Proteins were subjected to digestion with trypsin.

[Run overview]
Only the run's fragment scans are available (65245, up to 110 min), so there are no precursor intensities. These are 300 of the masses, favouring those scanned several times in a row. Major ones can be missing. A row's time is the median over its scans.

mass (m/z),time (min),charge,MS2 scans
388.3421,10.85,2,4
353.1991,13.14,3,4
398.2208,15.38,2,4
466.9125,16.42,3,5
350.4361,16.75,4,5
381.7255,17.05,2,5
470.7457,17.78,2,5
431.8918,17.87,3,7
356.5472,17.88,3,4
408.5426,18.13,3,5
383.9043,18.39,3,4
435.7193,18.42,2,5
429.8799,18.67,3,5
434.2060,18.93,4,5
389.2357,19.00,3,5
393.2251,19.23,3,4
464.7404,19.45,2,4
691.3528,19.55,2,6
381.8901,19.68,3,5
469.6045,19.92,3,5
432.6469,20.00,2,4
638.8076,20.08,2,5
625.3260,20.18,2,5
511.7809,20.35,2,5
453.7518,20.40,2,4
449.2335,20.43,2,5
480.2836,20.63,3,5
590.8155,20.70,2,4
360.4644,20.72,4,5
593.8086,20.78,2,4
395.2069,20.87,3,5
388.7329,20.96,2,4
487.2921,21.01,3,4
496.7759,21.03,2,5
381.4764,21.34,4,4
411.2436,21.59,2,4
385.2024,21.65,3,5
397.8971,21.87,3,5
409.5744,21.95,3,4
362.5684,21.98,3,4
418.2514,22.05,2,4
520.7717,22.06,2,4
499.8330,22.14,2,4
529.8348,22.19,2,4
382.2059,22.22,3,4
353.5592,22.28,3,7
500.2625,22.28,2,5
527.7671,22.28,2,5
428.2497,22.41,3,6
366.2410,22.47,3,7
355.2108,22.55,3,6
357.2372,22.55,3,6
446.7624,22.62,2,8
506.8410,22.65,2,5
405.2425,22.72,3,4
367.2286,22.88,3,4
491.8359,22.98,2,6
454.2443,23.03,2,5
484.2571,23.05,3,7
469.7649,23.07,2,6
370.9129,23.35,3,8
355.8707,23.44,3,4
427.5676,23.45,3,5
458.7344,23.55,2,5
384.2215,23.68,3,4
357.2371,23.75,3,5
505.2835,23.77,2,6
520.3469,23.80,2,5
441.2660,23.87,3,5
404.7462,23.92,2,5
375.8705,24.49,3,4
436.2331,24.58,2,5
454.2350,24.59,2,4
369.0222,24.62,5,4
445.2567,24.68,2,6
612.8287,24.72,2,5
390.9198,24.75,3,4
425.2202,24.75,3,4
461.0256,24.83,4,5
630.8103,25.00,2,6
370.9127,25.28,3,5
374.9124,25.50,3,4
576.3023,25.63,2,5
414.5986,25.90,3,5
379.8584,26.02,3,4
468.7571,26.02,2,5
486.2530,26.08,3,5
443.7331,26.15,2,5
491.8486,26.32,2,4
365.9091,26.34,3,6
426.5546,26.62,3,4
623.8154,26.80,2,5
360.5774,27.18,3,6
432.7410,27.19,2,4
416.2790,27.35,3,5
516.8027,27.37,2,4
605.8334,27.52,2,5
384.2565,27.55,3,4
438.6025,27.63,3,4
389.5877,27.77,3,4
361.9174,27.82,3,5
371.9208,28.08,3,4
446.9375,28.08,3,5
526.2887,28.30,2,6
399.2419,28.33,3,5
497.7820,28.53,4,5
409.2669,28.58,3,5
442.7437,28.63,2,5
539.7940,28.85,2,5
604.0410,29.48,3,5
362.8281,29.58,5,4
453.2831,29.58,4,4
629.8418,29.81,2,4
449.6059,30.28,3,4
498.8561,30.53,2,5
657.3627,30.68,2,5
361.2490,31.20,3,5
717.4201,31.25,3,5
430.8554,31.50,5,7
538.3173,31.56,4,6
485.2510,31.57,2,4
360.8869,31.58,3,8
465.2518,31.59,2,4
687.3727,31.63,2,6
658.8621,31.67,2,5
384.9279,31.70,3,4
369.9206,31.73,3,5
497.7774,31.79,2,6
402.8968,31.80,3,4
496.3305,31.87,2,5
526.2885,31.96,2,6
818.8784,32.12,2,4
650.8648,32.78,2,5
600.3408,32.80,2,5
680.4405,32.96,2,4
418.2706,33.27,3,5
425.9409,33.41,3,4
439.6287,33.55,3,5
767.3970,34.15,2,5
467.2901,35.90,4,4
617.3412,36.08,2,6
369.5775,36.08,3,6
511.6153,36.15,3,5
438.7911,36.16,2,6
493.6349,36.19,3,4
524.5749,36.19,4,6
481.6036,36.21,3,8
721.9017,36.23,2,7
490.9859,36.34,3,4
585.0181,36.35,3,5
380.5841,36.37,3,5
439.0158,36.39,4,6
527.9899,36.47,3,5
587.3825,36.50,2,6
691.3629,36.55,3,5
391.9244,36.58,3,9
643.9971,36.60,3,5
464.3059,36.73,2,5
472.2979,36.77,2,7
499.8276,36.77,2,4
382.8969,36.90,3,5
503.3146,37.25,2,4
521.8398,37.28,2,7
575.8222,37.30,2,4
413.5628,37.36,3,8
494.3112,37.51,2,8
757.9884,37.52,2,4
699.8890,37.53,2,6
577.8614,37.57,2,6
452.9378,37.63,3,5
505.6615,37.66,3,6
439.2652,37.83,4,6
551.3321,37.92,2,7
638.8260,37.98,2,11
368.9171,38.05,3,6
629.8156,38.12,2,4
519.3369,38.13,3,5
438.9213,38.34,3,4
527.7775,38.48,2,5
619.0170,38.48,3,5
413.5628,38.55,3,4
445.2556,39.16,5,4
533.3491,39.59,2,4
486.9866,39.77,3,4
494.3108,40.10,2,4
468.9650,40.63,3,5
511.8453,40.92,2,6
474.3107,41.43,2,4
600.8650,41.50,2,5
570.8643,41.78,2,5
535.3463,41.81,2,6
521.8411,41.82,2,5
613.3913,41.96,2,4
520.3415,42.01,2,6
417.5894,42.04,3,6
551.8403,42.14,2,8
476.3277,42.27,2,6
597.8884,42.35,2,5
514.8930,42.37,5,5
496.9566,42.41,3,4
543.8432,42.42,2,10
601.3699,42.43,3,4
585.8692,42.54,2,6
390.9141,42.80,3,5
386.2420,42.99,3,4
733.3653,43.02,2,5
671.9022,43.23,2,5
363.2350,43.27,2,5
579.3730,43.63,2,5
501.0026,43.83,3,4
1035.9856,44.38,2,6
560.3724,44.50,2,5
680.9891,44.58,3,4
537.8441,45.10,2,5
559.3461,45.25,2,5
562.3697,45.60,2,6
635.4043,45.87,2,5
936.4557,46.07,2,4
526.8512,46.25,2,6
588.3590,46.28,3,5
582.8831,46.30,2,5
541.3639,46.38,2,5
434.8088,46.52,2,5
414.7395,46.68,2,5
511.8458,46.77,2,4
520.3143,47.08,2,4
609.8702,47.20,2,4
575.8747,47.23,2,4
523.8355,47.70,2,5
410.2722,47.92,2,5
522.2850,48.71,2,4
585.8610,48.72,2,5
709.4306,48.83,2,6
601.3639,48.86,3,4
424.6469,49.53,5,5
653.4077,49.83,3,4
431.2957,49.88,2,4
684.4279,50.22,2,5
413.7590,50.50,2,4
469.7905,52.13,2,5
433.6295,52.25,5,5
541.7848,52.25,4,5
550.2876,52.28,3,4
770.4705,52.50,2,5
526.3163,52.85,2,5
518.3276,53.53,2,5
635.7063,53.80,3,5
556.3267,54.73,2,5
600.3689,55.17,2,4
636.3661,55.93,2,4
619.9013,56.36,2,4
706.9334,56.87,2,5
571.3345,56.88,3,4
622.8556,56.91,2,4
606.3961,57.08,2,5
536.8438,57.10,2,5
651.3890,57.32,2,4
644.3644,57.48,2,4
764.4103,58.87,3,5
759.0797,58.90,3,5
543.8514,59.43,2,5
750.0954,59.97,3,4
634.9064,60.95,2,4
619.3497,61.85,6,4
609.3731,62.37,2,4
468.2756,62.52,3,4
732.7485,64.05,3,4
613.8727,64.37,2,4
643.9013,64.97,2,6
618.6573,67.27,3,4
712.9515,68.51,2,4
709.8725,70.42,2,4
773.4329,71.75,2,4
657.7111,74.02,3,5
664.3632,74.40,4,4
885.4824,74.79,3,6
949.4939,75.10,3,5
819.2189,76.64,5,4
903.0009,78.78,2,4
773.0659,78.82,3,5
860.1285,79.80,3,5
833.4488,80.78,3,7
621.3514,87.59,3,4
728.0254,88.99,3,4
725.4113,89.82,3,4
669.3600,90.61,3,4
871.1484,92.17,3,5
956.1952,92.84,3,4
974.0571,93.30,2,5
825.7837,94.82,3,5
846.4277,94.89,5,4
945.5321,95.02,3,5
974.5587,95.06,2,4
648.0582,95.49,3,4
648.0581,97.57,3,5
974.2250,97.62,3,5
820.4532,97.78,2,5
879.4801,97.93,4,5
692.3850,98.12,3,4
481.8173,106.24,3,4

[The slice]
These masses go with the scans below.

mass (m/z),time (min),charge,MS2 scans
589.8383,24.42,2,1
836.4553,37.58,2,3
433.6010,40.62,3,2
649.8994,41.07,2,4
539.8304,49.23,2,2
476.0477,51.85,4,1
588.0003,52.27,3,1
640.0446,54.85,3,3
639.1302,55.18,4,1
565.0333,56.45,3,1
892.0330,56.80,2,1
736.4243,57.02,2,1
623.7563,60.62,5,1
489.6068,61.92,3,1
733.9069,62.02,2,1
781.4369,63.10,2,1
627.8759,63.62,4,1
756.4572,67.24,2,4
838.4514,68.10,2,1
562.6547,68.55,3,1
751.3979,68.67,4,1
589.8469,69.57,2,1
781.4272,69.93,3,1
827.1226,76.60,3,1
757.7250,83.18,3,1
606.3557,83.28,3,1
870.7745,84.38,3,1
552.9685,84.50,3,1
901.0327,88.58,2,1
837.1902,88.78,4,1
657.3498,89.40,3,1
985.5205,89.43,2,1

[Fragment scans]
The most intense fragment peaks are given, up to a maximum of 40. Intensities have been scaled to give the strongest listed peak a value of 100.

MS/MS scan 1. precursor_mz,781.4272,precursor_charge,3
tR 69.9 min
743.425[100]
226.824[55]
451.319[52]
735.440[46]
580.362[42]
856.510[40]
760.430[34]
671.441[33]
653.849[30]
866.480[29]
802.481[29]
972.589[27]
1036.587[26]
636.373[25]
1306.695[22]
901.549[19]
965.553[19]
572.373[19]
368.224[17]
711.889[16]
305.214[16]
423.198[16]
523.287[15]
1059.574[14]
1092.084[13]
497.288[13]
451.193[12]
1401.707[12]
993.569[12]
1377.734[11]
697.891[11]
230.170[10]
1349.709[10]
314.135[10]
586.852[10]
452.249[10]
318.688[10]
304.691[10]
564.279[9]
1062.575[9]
Candidate: [TMTpro]-M[Oxidation]AIVMVAPTDHLYEK[TMTpro], 99%
Annotated peaks:
y1 451.319
y2 580.362
y3 743.425
y4 856.510
y5 993.569
y5 2+ 497.288
y8 1306.695
y8 2+ 653.849
y9 1377.734
b1 452.249
b2 523.287
b3 636.373
b4 735.440
b5 866.480
b6 965.553
b7 1036.587
b10 1349.709
b3-CH4SO 572.373
b4-CH4SO 671.441
b5-CH4SO 802.481
b6-CH4SO 901.549
b7-CH4SO 972.589
internal PTD 314.135
internal PTDH 451.193
internal PTDHL 564.279
tag ion 305.214

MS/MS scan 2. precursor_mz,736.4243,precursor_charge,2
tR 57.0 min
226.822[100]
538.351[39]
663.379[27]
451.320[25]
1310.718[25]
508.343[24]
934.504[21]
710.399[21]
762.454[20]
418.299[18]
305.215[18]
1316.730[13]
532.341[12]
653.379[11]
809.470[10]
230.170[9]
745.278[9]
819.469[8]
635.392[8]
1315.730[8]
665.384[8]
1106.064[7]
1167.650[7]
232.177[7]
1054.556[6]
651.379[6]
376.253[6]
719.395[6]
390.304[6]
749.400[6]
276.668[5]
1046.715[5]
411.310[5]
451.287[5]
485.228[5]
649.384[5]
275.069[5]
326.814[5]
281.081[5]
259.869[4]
Candidate: [TMTpro]-INMVGN[Deamidated]SK[TMTpro], 99%
Annotated peaks:
y1 451.320
y2 538.351
y3 653.379
y4 710.399
y5 809.470
y7 1054.556
b1 418.299
b2 532.341
b3 663.379
b4 762.454
b5 819.469
b6 934.504
a1 390.304
a3 635.392
tag ion 305.215

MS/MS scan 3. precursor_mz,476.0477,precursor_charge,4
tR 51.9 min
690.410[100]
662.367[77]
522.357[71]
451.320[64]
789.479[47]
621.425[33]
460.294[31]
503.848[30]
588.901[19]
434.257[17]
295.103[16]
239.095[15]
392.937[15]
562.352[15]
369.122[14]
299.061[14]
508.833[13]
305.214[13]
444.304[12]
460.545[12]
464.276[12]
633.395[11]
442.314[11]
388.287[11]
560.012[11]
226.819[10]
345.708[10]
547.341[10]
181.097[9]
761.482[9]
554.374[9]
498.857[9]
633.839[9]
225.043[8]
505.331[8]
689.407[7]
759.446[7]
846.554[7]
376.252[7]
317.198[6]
Candidate: unknown

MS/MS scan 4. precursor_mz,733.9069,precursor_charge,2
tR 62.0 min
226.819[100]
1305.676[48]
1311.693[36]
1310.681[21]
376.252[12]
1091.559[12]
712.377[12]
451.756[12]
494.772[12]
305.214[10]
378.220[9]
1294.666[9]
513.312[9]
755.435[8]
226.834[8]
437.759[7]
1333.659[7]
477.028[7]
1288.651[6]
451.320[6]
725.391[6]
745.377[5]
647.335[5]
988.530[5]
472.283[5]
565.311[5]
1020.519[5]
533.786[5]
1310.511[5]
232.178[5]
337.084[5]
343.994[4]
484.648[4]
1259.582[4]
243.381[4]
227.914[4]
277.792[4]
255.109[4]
Candidate: [TMTpro]-AHLEFYLNR, 95%
Annotated peaks:
y4 565.311
y5 712.377
y8 1091.559
b1 376.252
b2 513.312
b4 755.435
b4 2+ 378.220
b5 2+ 451.756
precursor-NH3 2+ 725.391
tag ion 305.214

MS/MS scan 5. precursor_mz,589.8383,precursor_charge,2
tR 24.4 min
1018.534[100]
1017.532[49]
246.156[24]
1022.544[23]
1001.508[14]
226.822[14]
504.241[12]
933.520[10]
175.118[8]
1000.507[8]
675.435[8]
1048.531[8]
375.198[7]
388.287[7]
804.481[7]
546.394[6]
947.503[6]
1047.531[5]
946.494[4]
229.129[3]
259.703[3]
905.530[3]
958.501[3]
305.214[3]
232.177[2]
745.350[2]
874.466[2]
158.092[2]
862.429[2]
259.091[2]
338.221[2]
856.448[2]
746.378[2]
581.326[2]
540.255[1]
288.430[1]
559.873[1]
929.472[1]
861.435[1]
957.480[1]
Candidate: K[TMTpro]LEEEAR, 65%; [TMTpro]-KLEEEAR, 25%
Localization is not certain.
Annotated peaks (best match):
y1 175.118
y2 246.156
y3 375.198
y4 504.241
b2 546.394
b3 675.435
b4 804.481
b5 933.520
y1-NH3 158.092
y2-NH3 229.129
a5 905.530
precursor-NH3 2+ 581.326
tag ion 305.214

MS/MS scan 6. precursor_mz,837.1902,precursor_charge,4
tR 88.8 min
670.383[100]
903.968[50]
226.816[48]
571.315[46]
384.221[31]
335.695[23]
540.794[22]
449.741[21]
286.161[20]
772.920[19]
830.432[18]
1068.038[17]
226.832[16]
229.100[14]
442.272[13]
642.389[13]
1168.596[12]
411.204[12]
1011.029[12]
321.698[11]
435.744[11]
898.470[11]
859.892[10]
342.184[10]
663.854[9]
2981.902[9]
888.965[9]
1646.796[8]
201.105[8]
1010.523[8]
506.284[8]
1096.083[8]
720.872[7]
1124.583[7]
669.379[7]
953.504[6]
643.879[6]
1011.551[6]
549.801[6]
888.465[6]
Candidate: [TMTpro]-HEVPMLSLDNVFDEESFLAFNK[TMTpro]R, 99%
Annotated peaks:
y8 2+ 643.879
y10 2+ 772.920
y11 2+ 830.432
y12 2+ 903.968
y13 2+ 953.504
y14 2+ 1010.523
y15 2+ 1068.038
y16 2+ 1124.583
b1 442.272
b2 571.315
b2 2+ 286.161
b3 670.383
b3 2+ 335.695
b4 2+ 384.221
b5 898.470
b5 2+ 449.741
b6 1011.551
b6 2+ 506.284
b7 2+ 549.801
b9 2+ 663.854
b10 2+ 720.872
b7-H2O 2+ 540.794
a3 642.389
internal PM-CO 201.105
internal PM 229.100
internal PML 342.184
y14 2+ M+1 1011.029

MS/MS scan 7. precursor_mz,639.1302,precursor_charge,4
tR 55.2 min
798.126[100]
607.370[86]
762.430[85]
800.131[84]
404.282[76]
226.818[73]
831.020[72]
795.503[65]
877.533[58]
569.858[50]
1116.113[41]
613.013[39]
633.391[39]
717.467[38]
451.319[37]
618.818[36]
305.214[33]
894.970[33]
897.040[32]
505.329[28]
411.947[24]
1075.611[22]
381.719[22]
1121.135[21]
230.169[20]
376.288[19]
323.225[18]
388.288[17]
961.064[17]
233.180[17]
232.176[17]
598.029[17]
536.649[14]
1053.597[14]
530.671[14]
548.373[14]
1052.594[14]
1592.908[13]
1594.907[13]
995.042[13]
Candidate: [TMTpro]-VTQQ[Deamidated]MAGVAEK[TMTpro]PRPK[TMTpro], 98%
Annotated peaks:
y1 451.319
y2 548.373
y5 3+ 411.947
y9 2+ 795.503
y9 3+ 530.671
y10 2+ 831.020
y11 3+ 598.029
y12 2+ 961.064
y14 2+ 1075.611
b1 404.282
b2 505.329
b3 633.391
b4 762.430
a1 376.288
tag ion 305.214

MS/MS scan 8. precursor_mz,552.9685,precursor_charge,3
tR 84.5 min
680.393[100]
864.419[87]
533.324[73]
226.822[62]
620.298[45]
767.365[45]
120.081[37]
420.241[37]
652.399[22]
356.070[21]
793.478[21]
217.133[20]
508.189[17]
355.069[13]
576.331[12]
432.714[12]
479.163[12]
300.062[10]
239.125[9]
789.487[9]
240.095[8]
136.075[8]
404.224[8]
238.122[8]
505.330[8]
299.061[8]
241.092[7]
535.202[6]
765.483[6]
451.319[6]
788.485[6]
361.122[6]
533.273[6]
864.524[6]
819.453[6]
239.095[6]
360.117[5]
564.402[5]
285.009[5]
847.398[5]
Candidate: [TMTpro]-DLFLPFSEQTR, 99%
Annotated peaks:
y3 404.224
y4 533.273
y5 620.298
y6 767.365
y7 864.419
y7 2+ 432.714
b1 420.241
b2 533.324
b3 680.393
b4 793.478
y7-NH3 847.398
a2 505.330
a3 652.399
a4 765.483
F immonium 120.081

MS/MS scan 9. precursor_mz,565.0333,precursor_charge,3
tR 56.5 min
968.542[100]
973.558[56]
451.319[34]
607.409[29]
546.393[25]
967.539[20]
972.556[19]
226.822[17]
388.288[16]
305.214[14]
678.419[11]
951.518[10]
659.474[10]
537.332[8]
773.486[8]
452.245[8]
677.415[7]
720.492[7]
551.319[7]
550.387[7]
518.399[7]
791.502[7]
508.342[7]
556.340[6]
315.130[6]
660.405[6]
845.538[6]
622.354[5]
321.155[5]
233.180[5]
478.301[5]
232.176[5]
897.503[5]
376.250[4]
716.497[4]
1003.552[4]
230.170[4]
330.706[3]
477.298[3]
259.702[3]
Candidate: K[TMTpro]IIGEQLGVK[TMTpro], 95%
Annotated peaks:
y1 451.319
y2 550.387
y3 607.409
y4 720.492
b2 546.393
b3 659.474
b4 716.497
b5 845.538
b6-H2O 2+ 478.301
a2 518.399
internal GEQ 315.130
tag ion 305.214

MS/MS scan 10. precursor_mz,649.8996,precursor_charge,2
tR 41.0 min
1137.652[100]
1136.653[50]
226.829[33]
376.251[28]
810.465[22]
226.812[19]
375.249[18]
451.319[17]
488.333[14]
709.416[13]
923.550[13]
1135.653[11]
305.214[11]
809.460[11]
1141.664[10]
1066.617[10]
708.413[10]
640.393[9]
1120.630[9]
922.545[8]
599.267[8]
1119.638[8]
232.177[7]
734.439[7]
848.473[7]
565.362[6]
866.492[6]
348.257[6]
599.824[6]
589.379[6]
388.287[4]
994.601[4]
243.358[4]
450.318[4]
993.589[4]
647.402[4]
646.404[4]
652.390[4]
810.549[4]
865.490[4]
Candidate: [TMTpro]-AITGSNK[TMTpro], 99%
Annotated peaks:
y1 451.319
y2 565.362
y3 652.390
y4 709.416
y5 810.465
y6 923.550
b1 376.251
b4 647.402
b5 734.439
b6 848.473
a1 348.257
tag ion 305.214

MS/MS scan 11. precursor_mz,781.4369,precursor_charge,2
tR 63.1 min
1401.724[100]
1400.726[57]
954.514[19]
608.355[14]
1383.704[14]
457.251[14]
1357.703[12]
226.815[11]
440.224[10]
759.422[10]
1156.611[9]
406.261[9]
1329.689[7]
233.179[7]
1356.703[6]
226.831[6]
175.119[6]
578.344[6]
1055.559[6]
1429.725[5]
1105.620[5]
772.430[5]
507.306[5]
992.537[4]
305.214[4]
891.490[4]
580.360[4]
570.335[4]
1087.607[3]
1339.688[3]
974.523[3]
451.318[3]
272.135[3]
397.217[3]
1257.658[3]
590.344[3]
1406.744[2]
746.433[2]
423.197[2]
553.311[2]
Candidate: [TMTpro]-TTTPWTLPANR, 99%
Annotated peaks:
y1 175.119
y4 457.251
y5 570.335
y8 954.514
y9 1055.559
y10 1156.611
b1 406.261
b2 507.306
b3 608.355
b5 891.490
b6 992.537
b7 1105.620
y2-NH3 272.135
y4-NH3 440.224
y5-NH3 553.311
b3-H2O 590.344
b6-H2O 974.523
b7-H2O 1087.607
a3 580.360
precursor-H2O 2+ 772.430
tag ion 305.214

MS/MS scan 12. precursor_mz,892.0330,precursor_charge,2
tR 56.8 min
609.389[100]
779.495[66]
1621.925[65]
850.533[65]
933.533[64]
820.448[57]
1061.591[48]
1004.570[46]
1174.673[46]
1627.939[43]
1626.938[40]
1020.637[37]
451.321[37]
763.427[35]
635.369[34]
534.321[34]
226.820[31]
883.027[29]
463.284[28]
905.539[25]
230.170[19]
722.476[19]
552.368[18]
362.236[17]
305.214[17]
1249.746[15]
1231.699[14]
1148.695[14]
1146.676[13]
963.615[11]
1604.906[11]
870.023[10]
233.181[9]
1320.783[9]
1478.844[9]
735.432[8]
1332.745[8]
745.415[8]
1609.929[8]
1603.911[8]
Candidate: [TMTpro]-GTATQGIAGIGTK[TMTpro], 99%
Annotated peaks:
y1 451.321
y2 552.368
y3 609.389
y4 722.476
y5 779.495
y6 850.533
y7 963.615
y8 1020.637
y9 1148.695
y10 1249.746
y11 1320.783
b1 362.236
b2 463.284
b3 534.321
b4 635.369
b5 763.427
b6 820.448
b7 933.533
b8 1004.570
b9 1061.591
b10 1174.673
b11 1231.699
b12 1332.745
b5-H2O 745.415
a5 735.432
a7 905.539
a10 1146.676
precursor-H2O 2+ 883.027
tag ion 305.214

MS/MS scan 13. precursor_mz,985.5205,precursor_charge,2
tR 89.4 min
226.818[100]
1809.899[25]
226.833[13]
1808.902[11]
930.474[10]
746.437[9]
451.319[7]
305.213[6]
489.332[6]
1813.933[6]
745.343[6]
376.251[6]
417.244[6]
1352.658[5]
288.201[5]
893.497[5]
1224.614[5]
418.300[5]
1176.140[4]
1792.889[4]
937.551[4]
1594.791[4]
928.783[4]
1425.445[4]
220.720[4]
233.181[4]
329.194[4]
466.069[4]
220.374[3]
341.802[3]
Candidate: [TMTpro]-AIEQFFPIGMDEIR, 99%
Annotated peaks:
y2 288.201
y3 417.244
y8 930.474
y10 1224.614
y11 1352.658
y13 1594.791
b1 376.251
b2 489.332
b4 746.437
b5 893.497
tag ion 305.213

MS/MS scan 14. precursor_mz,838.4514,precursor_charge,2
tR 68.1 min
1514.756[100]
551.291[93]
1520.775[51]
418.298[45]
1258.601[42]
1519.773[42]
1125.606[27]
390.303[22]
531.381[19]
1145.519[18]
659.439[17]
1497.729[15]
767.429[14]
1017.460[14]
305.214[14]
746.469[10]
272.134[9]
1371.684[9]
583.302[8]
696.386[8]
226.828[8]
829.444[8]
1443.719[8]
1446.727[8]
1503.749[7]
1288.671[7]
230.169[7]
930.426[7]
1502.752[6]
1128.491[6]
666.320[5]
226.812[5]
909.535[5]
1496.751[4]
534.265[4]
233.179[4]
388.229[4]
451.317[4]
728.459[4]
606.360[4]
Candidate: [TMTpro]-IIQSYTDYVNR, 99%
Annotated peaks:
y3 388.229
y4 551.291
y5 666.320
y7 930.426
y8 1017.460
y9 1145.519
y10 1258.601
b1 418.298
b2 531.381
b3 659.439
b4 746.469
b5 909.535
b7 1125.606
b8 1288.671
y2-NH3 272.134
y4-NH3 534.265
y9-NH3 1128.491
b4-H2O 728.459
a1 390.303
precursor-H2O 2+ 829.444
tag ion 305.214

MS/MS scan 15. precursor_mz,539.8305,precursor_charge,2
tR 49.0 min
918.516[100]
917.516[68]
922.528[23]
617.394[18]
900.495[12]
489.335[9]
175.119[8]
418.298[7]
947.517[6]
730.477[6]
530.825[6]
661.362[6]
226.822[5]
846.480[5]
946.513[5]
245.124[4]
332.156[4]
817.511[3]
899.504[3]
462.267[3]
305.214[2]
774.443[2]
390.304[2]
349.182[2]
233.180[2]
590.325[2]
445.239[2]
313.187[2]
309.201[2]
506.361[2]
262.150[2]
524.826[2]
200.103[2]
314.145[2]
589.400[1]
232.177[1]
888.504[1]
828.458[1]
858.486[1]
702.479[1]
Candidate: [TMTpro]-LAQLSSR, 99%
Annotated peaks:
y1 175.119
y2 262.150
y3 349.182
y4 462.267
y5 590.325
y6 661.362
b1 418.298
b2 489.335
b3 617.394
b4 730.477
b5 817.511
y2-NH3 245.124
y3-NH3 332.156
y4-NH3 445.239
a1 390.304
a3 589.400
a4 702.479
precursor-H2O 2+ 530.825
internal AQL 313.187
tag ion 305.214

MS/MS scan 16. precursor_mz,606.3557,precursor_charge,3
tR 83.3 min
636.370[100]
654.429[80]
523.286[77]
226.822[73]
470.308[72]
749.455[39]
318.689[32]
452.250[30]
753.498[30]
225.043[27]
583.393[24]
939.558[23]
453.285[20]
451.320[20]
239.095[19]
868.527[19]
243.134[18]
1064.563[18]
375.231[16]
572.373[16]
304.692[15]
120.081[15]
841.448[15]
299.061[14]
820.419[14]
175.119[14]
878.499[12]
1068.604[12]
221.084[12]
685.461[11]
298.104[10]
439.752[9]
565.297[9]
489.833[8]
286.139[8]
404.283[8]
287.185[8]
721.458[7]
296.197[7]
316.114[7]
Candidate: [TMTpro]-M[Oxidation]ALLEADVALPVVR, 99%
Annotated peaks:
y1 175.119
y4 470.308
y5 583.393
y6 654.429
y7 753.498
y8 868.527
y9 939.558
y10 1068.604
b1 452.250
b2 523.286
b3 636.370
b4 749.455
b5 878.499
b7 1064.563
y4-NH3 453.285
b3-CH4SO 572.373
b4-CH4SO 685.461
a4 721.458
internal LE 243.134
internal ADV 286.139
internal PVV 296.197
internal EAD-H2O 298.104
internal EAD 316.114

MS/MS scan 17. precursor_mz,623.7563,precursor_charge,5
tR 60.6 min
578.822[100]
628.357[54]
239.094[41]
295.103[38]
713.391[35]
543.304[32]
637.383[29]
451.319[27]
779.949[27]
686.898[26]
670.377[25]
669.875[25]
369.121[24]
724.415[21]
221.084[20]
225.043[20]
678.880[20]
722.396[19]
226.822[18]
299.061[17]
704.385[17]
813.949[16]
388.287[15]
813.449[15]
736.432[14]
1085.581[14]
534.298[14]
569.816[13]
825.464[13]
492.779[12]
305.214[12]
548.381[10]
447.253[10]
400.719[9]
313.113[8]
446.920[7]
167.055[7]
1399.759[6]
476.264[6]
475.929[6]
Candidate: [TMTpro]-RSHDALTAVTSLSVDK[TMTpro]TSGEK[TMTpro], 99%
Annotated peaks:
y1 451.319
y3 637.383
y4 724.415
y5 825.464
y7 2+ 686.898
y8 2+ 736.432
y9 2+ 779.949
b4 2+ 400.719
b6 2+ 492.779
b7 2+ 543.304
b8 2+ 578.822
b9 2+ 628.357
b10 2+ 678.880
b11 2+ 722.396
b7-H2O 2+ 534.298
b8-H2O 2+ 569.816
b10-H2O 2+ 669.875
b11-H2O 2+ 713.391
b13-H2O 2+ 813.449
tag ion 305.214
b10-H2O 2+ M+1 670.377
b13-H2O 2+ M+1 813.949

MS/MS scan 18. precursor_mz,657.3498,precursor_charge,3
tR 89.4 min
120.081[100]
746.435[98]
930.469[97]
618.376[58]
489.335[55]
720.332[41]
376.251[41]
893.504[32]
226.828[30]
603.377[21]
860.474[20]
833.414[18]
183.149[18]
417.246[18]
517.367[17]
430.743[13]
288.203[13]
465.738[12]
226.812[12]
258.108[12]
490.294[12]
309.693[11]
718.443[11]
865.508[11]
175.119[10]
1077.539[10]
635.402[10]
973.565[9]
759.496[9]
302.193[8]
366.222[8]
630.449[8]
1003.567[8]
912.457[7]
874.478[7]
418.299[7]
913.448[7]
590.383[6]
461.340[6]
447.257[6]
The same neutral mass as scan 13, in a different charge state and at about the same time. Recurring here: that scan's b1, b2, b4, b5, y2, y3 and y8.
Candidate: [TMTpro]-AIEQFFPIGMDEIR, 99%
Annotated peaks:
y1 175.119
y2 288.203
y3 417.246
y6 720.332
y7 833.414
y8 930.469
y8 2+ 465.738
y9 1077.539
b1 376.251
b2 489.335
b3 618.376
b4 746.435
b5 893.504
y8-H2O 912.457
y8-NH3 913.448
a2 461.340
a3 590.383
a4 718.443
a5 865.508
internal EQ 258.108
F immonium 120.081

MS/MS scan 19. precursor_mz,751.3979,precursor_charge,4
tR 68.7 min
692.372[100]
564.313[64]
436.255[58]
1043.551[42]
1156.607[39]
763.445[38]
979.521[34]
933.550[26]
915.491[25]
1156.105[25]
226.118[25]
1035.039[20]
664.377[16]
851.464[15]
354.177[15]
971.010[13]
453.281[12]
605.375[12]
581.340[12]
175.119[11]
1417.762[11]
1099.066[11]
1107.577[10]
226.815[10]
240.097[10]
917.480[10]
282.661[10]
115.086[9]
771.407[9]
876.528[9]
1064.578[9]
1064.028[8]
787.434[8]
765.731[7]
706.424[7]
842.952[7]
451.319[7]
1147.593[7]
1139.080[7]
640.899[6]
Candidate: [TMTpro]-MQQPQQQQQRPQQMGLGTGFIIR, 99%
Annotated peaks:
y1 175.119
y5 605.375
y6 706.424
y7 763.445
y8 876.528
y9 933.550
y13 1417.762
y14 2+ 787.434
y15 2+ 851.464
y16 2+ 915.491
y17 2+ 979.521
y18 2+ 1043.551
y19 2+ 1107.577
y20 2+ 1156.105
b1 436.255
b2 564.313
b3 692.372
b5 917.480
b15 2+ 1064.028
y15-NH3 2+ 842.952
y17-NH3 2+ 971.010
y18-NH3 2+ 1035.039
y19-NH3 2+ 1099.066
y20-NH3 2+ 1147.593
b4-H2O 771.407
a3 664.377
internal QP 226.118
internal QQP 354.177
y20 2+ M+1 1156.607

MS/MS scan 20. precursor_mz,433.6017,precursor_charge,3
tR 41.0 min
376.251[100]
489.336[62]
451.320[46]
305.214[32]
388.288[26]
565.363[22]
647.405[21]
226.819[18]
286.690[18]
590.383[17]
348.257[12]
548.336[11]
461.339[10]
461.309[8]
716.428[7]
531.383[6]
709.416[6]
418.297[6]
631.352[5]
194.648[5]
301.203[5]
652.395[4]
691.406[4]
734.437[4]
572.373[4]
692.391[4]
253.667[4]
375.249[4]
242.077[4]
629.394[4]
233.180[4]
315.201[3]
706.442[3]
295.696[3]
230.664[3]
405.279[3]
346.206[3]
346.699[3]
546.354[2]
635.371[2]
Same neutral mass as scan 10, at another charge and at about the same time. Recurring here: that scan's b1, b4, b5, y1, y2, y3 and y4.
Candidate: [TMTpro]-AITGSNK[TMTpro], 99%
Annotated peaks:
y1 451.320
y2 565.363
y3 652.395
y4 709.416
b1 376.251
b2 489.336
b3 590.383
b4 647.405
b5 734.437
y2-NH3 548.336
y3-NH3 635.371
y4-H2O 691.406
y4-NH3 692.391
y4-H2O 2+ 346.206
y4-NH3 2+ 346.699
b3-H2O 572.373
b4-H2O 629.394
b5-H2O 716.428
a1 348.257
a2 461.339
a5 706.442
tag ion 305.214

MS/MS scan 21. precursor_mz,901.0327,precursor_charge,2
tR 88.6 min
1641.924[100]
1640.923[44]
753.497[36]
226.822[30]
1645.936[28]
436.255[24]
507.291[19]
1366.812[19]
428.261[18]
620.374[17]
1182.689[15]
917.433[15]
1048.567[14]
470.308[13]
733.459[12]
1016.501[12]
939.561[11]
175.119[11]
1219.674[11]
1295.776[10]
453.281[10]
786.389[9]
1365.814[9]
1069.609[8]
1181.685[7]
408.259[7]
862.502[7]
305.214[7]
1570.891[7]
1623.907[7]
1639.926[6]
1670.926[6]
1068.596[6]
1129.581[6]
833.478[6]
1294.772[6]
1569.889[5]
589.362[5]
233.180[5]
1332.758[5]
Compared with scan 16, this peptide measures about 15.99 Da lighter. Recurring here: that scan's y1, y4, y7, y9 and y10. Shifted by that mass: that scan's b1 to 436.255, b2 to 507.291, b3 to 620.374, b4 to 733.459, b5 to 862.502.
Candidate: [TMTpro]-MALLEADVALPVVR, 99%
Annotated peaks:
y1 175.119
y4 470.308
y7 753.497
y9 939.561
y10 1068.596
y11 1181.685
y12 1294.772
y13 1365.814
b1 436.255
b2 507.291
b3 620.374
b4 733.459
b5 862.502
b7 1048.567
y4-NH3 453.281
a1 408.259
tag ion 305.214

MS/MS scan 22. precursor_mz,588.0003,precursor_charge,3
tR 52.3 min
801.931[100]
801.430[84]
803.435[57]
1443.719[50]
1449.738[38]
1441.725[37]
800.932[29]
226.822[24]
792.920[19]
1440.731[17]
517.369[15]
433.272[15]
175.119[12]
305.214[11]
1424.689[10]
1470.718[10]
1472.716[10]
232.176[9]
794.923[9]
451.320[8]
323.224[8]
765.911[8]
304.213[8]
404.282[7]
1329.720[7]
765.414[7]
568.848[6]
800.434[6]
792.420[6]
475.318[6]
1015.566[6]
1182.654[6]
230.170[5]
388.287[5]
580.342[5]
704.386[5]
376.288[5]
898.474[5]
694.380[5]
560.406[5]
Candidate: [TMTpro]-QFNANFEK[TMTpro]R, 90%
Annotated peaks:
y1 175.119
y2 2+ 304.213
y7 1182.654
y8 1329.720
b1 433.272
b2 580.342
b3 694.380
b4 765.414
tag ion 305.214

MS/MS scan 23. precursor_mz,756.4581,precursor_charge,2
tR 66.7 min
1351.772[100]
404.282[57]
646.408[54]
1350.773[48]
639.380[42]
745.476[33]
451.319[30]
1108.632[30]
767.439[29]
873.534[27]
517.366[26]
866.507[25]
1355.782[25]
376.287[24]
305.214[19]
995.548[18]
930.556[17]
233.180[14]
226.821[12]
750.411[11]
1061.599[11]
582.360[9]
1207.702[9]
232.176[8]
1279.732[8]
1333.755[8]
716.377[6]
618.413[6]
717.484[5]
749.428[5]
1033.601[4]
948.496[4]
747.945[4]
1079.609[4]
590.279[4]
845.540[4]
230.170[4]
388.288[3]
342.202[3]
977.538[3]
Candidate: [TMTpro]-VLEVQGMK[TMTpro], 99%
Annotated peaks:
y1 451.319
y2 582.360
y3 639.380
y4 767.439
y5 866.507
y6 995.548
y7 1108.632
b1 404.282
b2 517.366
b3 646.408
b4 745.476
b5 873.534
b6 930.556
b7 1061.599
y4-H2O 749.428
y4-NH3 750.411
y6-H2O 977.538
a1 376.287
a3 618.413
a4 717.484
a5 845.540
a7 1033.601
precursor-NH3 2+ 747.945
internal LEV 342.202
tag ion 305.214

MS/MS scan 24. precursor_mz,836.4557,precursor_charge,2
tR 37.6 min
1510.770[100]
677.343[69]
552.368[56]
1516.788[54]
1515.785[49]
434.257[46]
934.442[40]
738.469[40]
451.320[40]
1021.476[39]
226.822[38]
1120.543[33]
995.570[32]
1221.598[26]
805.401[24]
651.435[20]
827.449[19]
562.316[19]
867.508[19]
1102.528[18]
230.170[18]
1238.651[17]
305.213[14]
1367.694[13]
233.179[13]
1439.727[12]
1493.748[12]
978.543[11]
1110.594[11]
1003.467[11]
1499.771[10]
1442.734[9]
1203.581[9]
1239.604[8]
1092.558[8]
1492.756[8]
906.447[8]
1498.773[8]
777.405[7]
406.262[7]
Candidate: [TMTpro]-EQDQESVTK[TMTpro], 99%
Annotated peaks:
y1 451.320
y2 552.368
y3 651.435
y4 738.469
y5 867.508
y6 995.570
y7 1110.594
y8 1238.651
b1 434.257
b2 562.316
b3 677.343
b4 805.401
b5 934.442
b6 1021.476
b7 1120.543
b8 1221.598
y6-NH3 978.543
b6-H2O 1003.467
b7-H2O 1102.528
b8-H2O 1203.581
a1 406.262
a4 777.405
a5 906.447
precursor-H2O 2+ 827.449
tag ion 305.213

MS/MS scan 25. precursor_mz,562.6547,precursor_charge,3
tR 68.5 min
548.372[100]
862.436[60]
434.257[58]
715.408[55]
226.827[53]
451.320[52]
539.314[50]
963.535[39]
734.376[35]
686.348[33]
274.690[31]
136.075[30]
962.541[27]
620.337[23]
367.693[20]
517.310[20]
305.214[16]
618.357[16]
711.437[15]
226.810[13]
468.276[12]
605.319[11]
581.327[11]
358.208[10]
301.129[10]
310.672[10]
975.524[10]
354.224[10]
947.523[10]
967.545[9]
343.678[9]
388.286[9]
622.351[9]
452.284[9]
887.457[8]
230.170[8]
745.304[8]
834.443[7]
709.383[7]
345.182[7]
Candidate: [TMTpro]-EWNQLYPK[TMTpro], 99%
Annotated peaks:
y1 451.320
y2 548.372
y2 2+ 274.690
y3 711.437
b1 434.257
b2 620.337
b3 734.376
b4 862.436
b5 975.524
y5-NH3 2+ 468.276
a4 834.443
a5 947.523
internal WN 301.129
Y immonium 136.075
tag ion 305.214

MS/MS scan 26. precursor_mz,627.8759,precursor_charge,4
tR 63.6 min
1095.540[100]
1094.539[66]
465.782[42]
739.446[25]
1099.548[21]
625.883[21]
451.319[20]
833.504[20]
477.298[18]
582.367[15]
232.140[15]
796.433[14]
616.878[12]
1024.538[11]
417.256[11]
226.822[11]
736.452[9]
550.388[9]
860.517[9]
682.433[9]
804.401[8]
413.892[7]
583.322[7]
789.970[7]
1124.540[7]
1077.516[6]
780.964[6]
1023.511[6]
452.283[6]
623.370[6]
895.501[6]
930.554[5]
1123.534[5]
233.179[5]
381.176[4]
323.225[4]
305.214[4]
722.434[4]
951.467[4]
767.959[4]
Candidate: [TMTpro]-DK[TMTpro]TPLSLNTPPGEVK[TMTpro], 99%
Annotated peaks:
y1 451.319
y2 550.388
y4 736.452
y5 833.504
y5 2+ 417.256
y6 930.554
y6 2+ 465.782
b3 2+ 477.298
b5 2+ 582.367
b6 2+ 625.883
b8 2+ 739.446
b9 2+ 789.970
b6-H2O 2+ 616.878
b9-H2O 2+ 780.964
precursor-H2O 4+ 623.370
internal PPGE 381.176
tag ion 305.214
Apparently also in the isolation window: [TMTpro]-FMVNVEGR [z=2] - y2 232.140, b2 583.322, b4 796.433, y7 804.401, b5 895.501, b6 1024.538

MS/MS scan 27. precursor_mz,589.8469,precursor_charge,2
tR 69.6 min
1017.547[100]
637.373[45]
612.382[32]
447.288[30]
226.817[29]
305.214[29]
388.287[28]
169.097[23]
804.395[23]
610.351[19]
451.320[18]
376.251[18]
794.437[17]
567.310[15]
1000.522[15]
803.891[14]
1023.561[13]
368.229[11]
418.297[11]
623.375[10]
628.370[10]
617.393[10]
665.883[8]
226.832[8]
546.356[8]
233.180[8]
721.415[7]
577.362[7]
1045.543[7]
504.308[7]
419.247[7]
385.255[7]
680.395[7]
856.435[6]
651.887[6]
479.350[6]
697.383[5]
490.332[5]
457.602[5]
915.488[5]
Candidate: [TMTpro]-FDLNPIR, 35%; something unlisted, 65%
Annotated peaks:
y3 385.255
y5 612.382
b2 567.310
b3 680.395
b4 794.437
y3-NH3 368.229
tag ion 305.214

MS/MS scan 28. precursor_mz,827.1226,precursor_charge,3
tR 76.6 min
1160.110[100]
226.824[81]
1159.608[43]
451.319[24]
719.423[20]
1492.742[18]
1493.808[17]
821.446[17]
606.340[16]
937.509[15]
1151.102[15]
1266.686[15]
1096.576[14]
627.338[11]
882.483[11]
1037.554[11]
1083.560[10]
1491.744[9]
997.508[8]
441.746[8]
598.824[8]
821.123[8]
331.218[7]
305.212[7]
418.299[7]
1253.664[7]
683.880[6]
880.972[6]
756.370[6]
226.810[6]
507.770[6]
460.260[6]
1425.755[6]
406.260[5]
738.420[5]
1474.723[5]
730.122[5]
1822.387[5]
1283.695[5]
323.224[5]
Candidate: [TMTpro]-TAELYSNLGIVQLAQNERR, 99%
Annotated peaks:
y2 331.218
y3 460.260
y8 2+ 507.770
y15 2+ 880.972
y16 2+ 937.509
y18 2+ 1037.554
b1 406.260
b3 606.340
b4 719.423
b5 882.483
b7 1083.560
b9 1253.664
y6-NH3 756.370
y8-NH3 997.508
y9-NH3 1096.576
y11-NH3 1266.686
y13-NH3 1493.808
precursor-H2O 3+ 821.123
precursor-NH3 3+ 821.446
tag ion 305.212

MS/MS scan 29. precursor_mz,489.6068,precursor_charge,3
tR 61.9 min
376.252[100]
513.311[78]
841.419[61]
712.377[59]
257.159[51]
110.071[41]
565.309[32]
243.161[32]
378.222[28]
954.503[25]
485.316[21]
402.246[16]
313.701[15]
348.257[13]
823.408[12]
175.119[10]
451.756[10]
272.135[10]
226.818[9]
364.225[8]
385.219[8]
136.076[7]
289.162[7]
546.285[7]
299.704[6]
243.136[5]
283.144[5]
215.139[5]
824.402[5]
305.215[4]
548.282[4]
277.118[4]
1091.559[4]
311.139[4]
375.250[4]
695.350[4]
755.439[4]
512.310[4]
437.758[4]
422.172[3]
The same neutral mass as scan 4, in a different charge state and at about the same time. Recurring here: scan 4's b1, b2, b4, b4 2+, b5 2+, y4, y5 and y8.
Candidate: [TMTpro]-AHLEFYLNR, 99%
Annotated peaks:
y1 175.119
y2 289.162
y3 402.246
y4 565.309
y5 712.377
y6 841.419
y7 954.503
y8 1091.559
y8 2+ 546.285
b1 376.252
b2 513.311
b2 2+ 257.159
b3 2+ 313.701
b4 755.439
b4 2+ 378.222
b5 2+ 451.756
y2-NH3 272.135
y3-NH3 385.219
y4-NH3 548.282
y5-NH3 695.350
y6-H2O 823.408
a1 348.257
a2 485.316
internal LE-CO 215.139
internal LE 243.136
internal EF 277.118
internal FY-CO 283.144
internal FY 311.139
H immonium 110.071
Y immonium 136.076
tag ion 305.215

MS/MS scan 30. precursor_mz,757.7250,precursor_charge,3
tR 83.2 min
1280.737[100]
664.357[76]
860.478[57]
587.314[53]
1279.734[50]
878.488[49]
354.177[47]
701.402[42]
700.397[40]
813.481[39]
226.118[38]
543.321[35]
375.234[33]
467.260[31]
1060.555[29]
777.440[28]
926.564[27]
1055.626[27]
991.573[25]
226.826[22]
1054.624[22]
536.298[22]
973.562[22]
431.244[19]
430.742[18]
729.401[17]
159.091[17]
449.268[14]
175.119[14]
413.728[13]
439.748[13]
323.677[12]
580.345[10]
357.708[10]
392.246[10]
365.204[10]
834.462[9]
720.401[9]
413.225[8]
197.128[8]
Candidate: [TMTpro]-THWPEANAPGWFVALDR, 90%
Annotated peaks:
y1 175.119
y6 720.401
y9 1060.555
b2 543.321
b3 729.401
b3 2+ 365.204
b4 2+ 413.728
a3 701.402
W immonium 159.091
Apparently also in the isolation window: [TMTpro]-SGSQLTIPQQLILPDTVR [z=3] - y3 375.234, b2 449.268, b3 536.298, y5 587.314, b4 664.357, y6 700.397, b5 777.440, y7 813.481, b6 878.488, y8 926.564, b7 991.573, y9 1054.624, y11 1279.734

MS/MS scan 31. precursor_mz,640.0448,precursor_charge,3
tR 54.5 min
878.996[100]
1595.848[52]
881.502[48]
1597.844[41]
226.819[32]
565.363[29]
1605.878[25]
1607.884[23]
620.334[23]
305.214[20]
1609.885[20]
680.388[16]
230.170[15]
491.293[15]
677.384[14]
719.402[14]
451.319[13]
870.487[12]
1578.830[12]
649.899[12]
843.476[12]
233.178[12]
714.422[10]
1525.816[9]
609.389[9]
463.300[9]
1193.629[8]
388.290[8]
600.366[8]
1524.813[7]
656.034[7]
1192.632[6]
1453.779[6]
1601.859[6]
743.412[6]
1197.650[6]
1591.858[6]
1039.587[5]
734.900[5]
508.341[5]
Candidate: [TMTpro]-WEVSK[TMTpro]DNK[TMTpro], 99%
Annotated peaks:
y1 451.319
y2 565.363
y3 680.388
y5 2+ 600.366
y6 2+ 649.899
y7 2+ 714.422
b1 491.293
b2 620.334
b3 719.402
b6 2+ 677.384
a1 463.300
tag ion 305.214

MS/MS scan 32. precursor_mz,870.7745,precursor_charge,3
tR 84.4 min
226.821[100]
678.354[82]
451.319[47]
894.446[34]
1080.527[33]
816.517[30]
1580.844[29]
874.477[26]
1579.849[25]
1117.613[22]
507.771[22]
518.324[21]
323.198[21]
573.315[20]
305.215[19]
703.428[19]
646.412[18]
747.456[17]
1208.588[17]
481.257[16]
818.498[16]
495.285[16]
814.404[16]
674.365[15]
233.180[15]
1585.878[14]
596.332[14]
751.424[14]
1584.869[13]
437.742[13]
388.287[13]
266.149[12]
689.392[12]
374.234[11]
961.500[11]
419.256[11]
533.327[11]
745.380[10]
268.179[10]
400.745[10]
Candidate: [TMTpro]-NVC[Carbamidomethyl]PVSAADAIQWGYTGPMLR, 99%
Annotated peaks:
y5 573.315
y6 674.365
y8 894.446
y9 1080.527
y10 1208.588
b1 419.256
b2 518.324
b3 678.354
b5 874.477
b6 961.500
tag ion 305.215

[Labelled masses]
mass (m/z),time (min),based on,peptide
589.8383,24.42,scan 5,K[TMTpro]LEEEAR (site uncertain)
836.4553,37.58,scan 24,[TMTpro]-EQDQESVTK[TMTpro]
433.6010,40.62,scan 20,[TMTpro]-AITGSNK[TMTpro]
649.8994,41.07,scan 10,[TMTpro]-AITGSNK[TMTpro]
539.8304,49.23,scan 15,[TMTpro]-LAQLSSR
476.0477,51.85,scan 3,not assigned
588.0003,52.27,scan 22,[TMTpro]-QFNANFEK[TMTpro]R
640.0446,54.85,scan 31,[TMTpro]-WEVSK[TMTpro]DNK[TMTpro]
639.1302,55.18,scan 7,[TMTpro]-VTQQ[Deamidated]MAGVAEK[TMTpro]PRPK[TMTpro]
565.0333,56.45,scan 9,K[TMTpro]IIGEQLGVK[TMTpro]
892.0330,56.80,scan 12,[TMTpro]-GTATQGIAGIGTK[TMTpro]
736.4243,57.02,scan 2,[TMTpro]-INMVGN[Deamidated]SK[TMTpro]
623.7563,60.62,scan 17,[TMTpro]-RSHDALTAVTSLSVDK[TMTpro]TSGEK[TMTpro]
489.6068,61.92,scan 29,[TMTpro]-AHLEFYLNR
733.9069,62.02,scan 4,[TMTpro]-AHLEFYLNR
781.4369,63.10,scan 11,[TMTpro]-TTTPWTLPANR
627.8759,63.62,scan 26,[TMTpro]-DK[TMTpro]TPLSLNTPPGEVK[TMTpro]
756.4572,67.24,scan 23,[TMTpro]-VLEVQGMK[TMTpro]
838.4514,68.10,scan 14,[TMTpro]-IIQSYTDYVNR
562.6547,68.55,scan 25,[TMTpro]-EWNQLYPK[TMTpro]
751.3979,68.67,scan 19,[TMTpro]-MQQPQQQQQRPQQMGLGTGFIIR
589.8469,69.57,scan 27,[TMTpro]-FDLNPIR (only a guess)
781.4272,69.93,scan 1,[TMTpro]-M[Oxidation]AIVMVAPTDHLYEK[TMTpro]
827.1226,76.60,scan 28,[TMTpro]-TAELYSNLGIVQLAQNERR
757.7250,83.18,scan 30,[TMTpro]-THWPEANAPGWFVALDR
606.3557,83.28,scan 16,[TMTpro]-M[Oxidation]ALLEADVALPVVR
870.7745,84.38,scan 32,[TMTpro]-NVC[Carbamidomethyl]PVSAADAIQWGYTGPMLR
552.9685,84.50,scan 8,[TMTpro]-DLFLPFSEQTR
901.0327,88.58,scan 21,[TMTpro]-MALLEADVALPVVR
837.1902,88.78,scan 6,[TMTpro]-HEVPMLSLDNVFDEESFLAFNK[TMTpro]R
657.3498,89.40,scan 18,[TMTpro]-AIEQFFPIGMDEIR
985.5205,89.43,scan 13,[TMTpro]-AIEQFFPIGMDEIR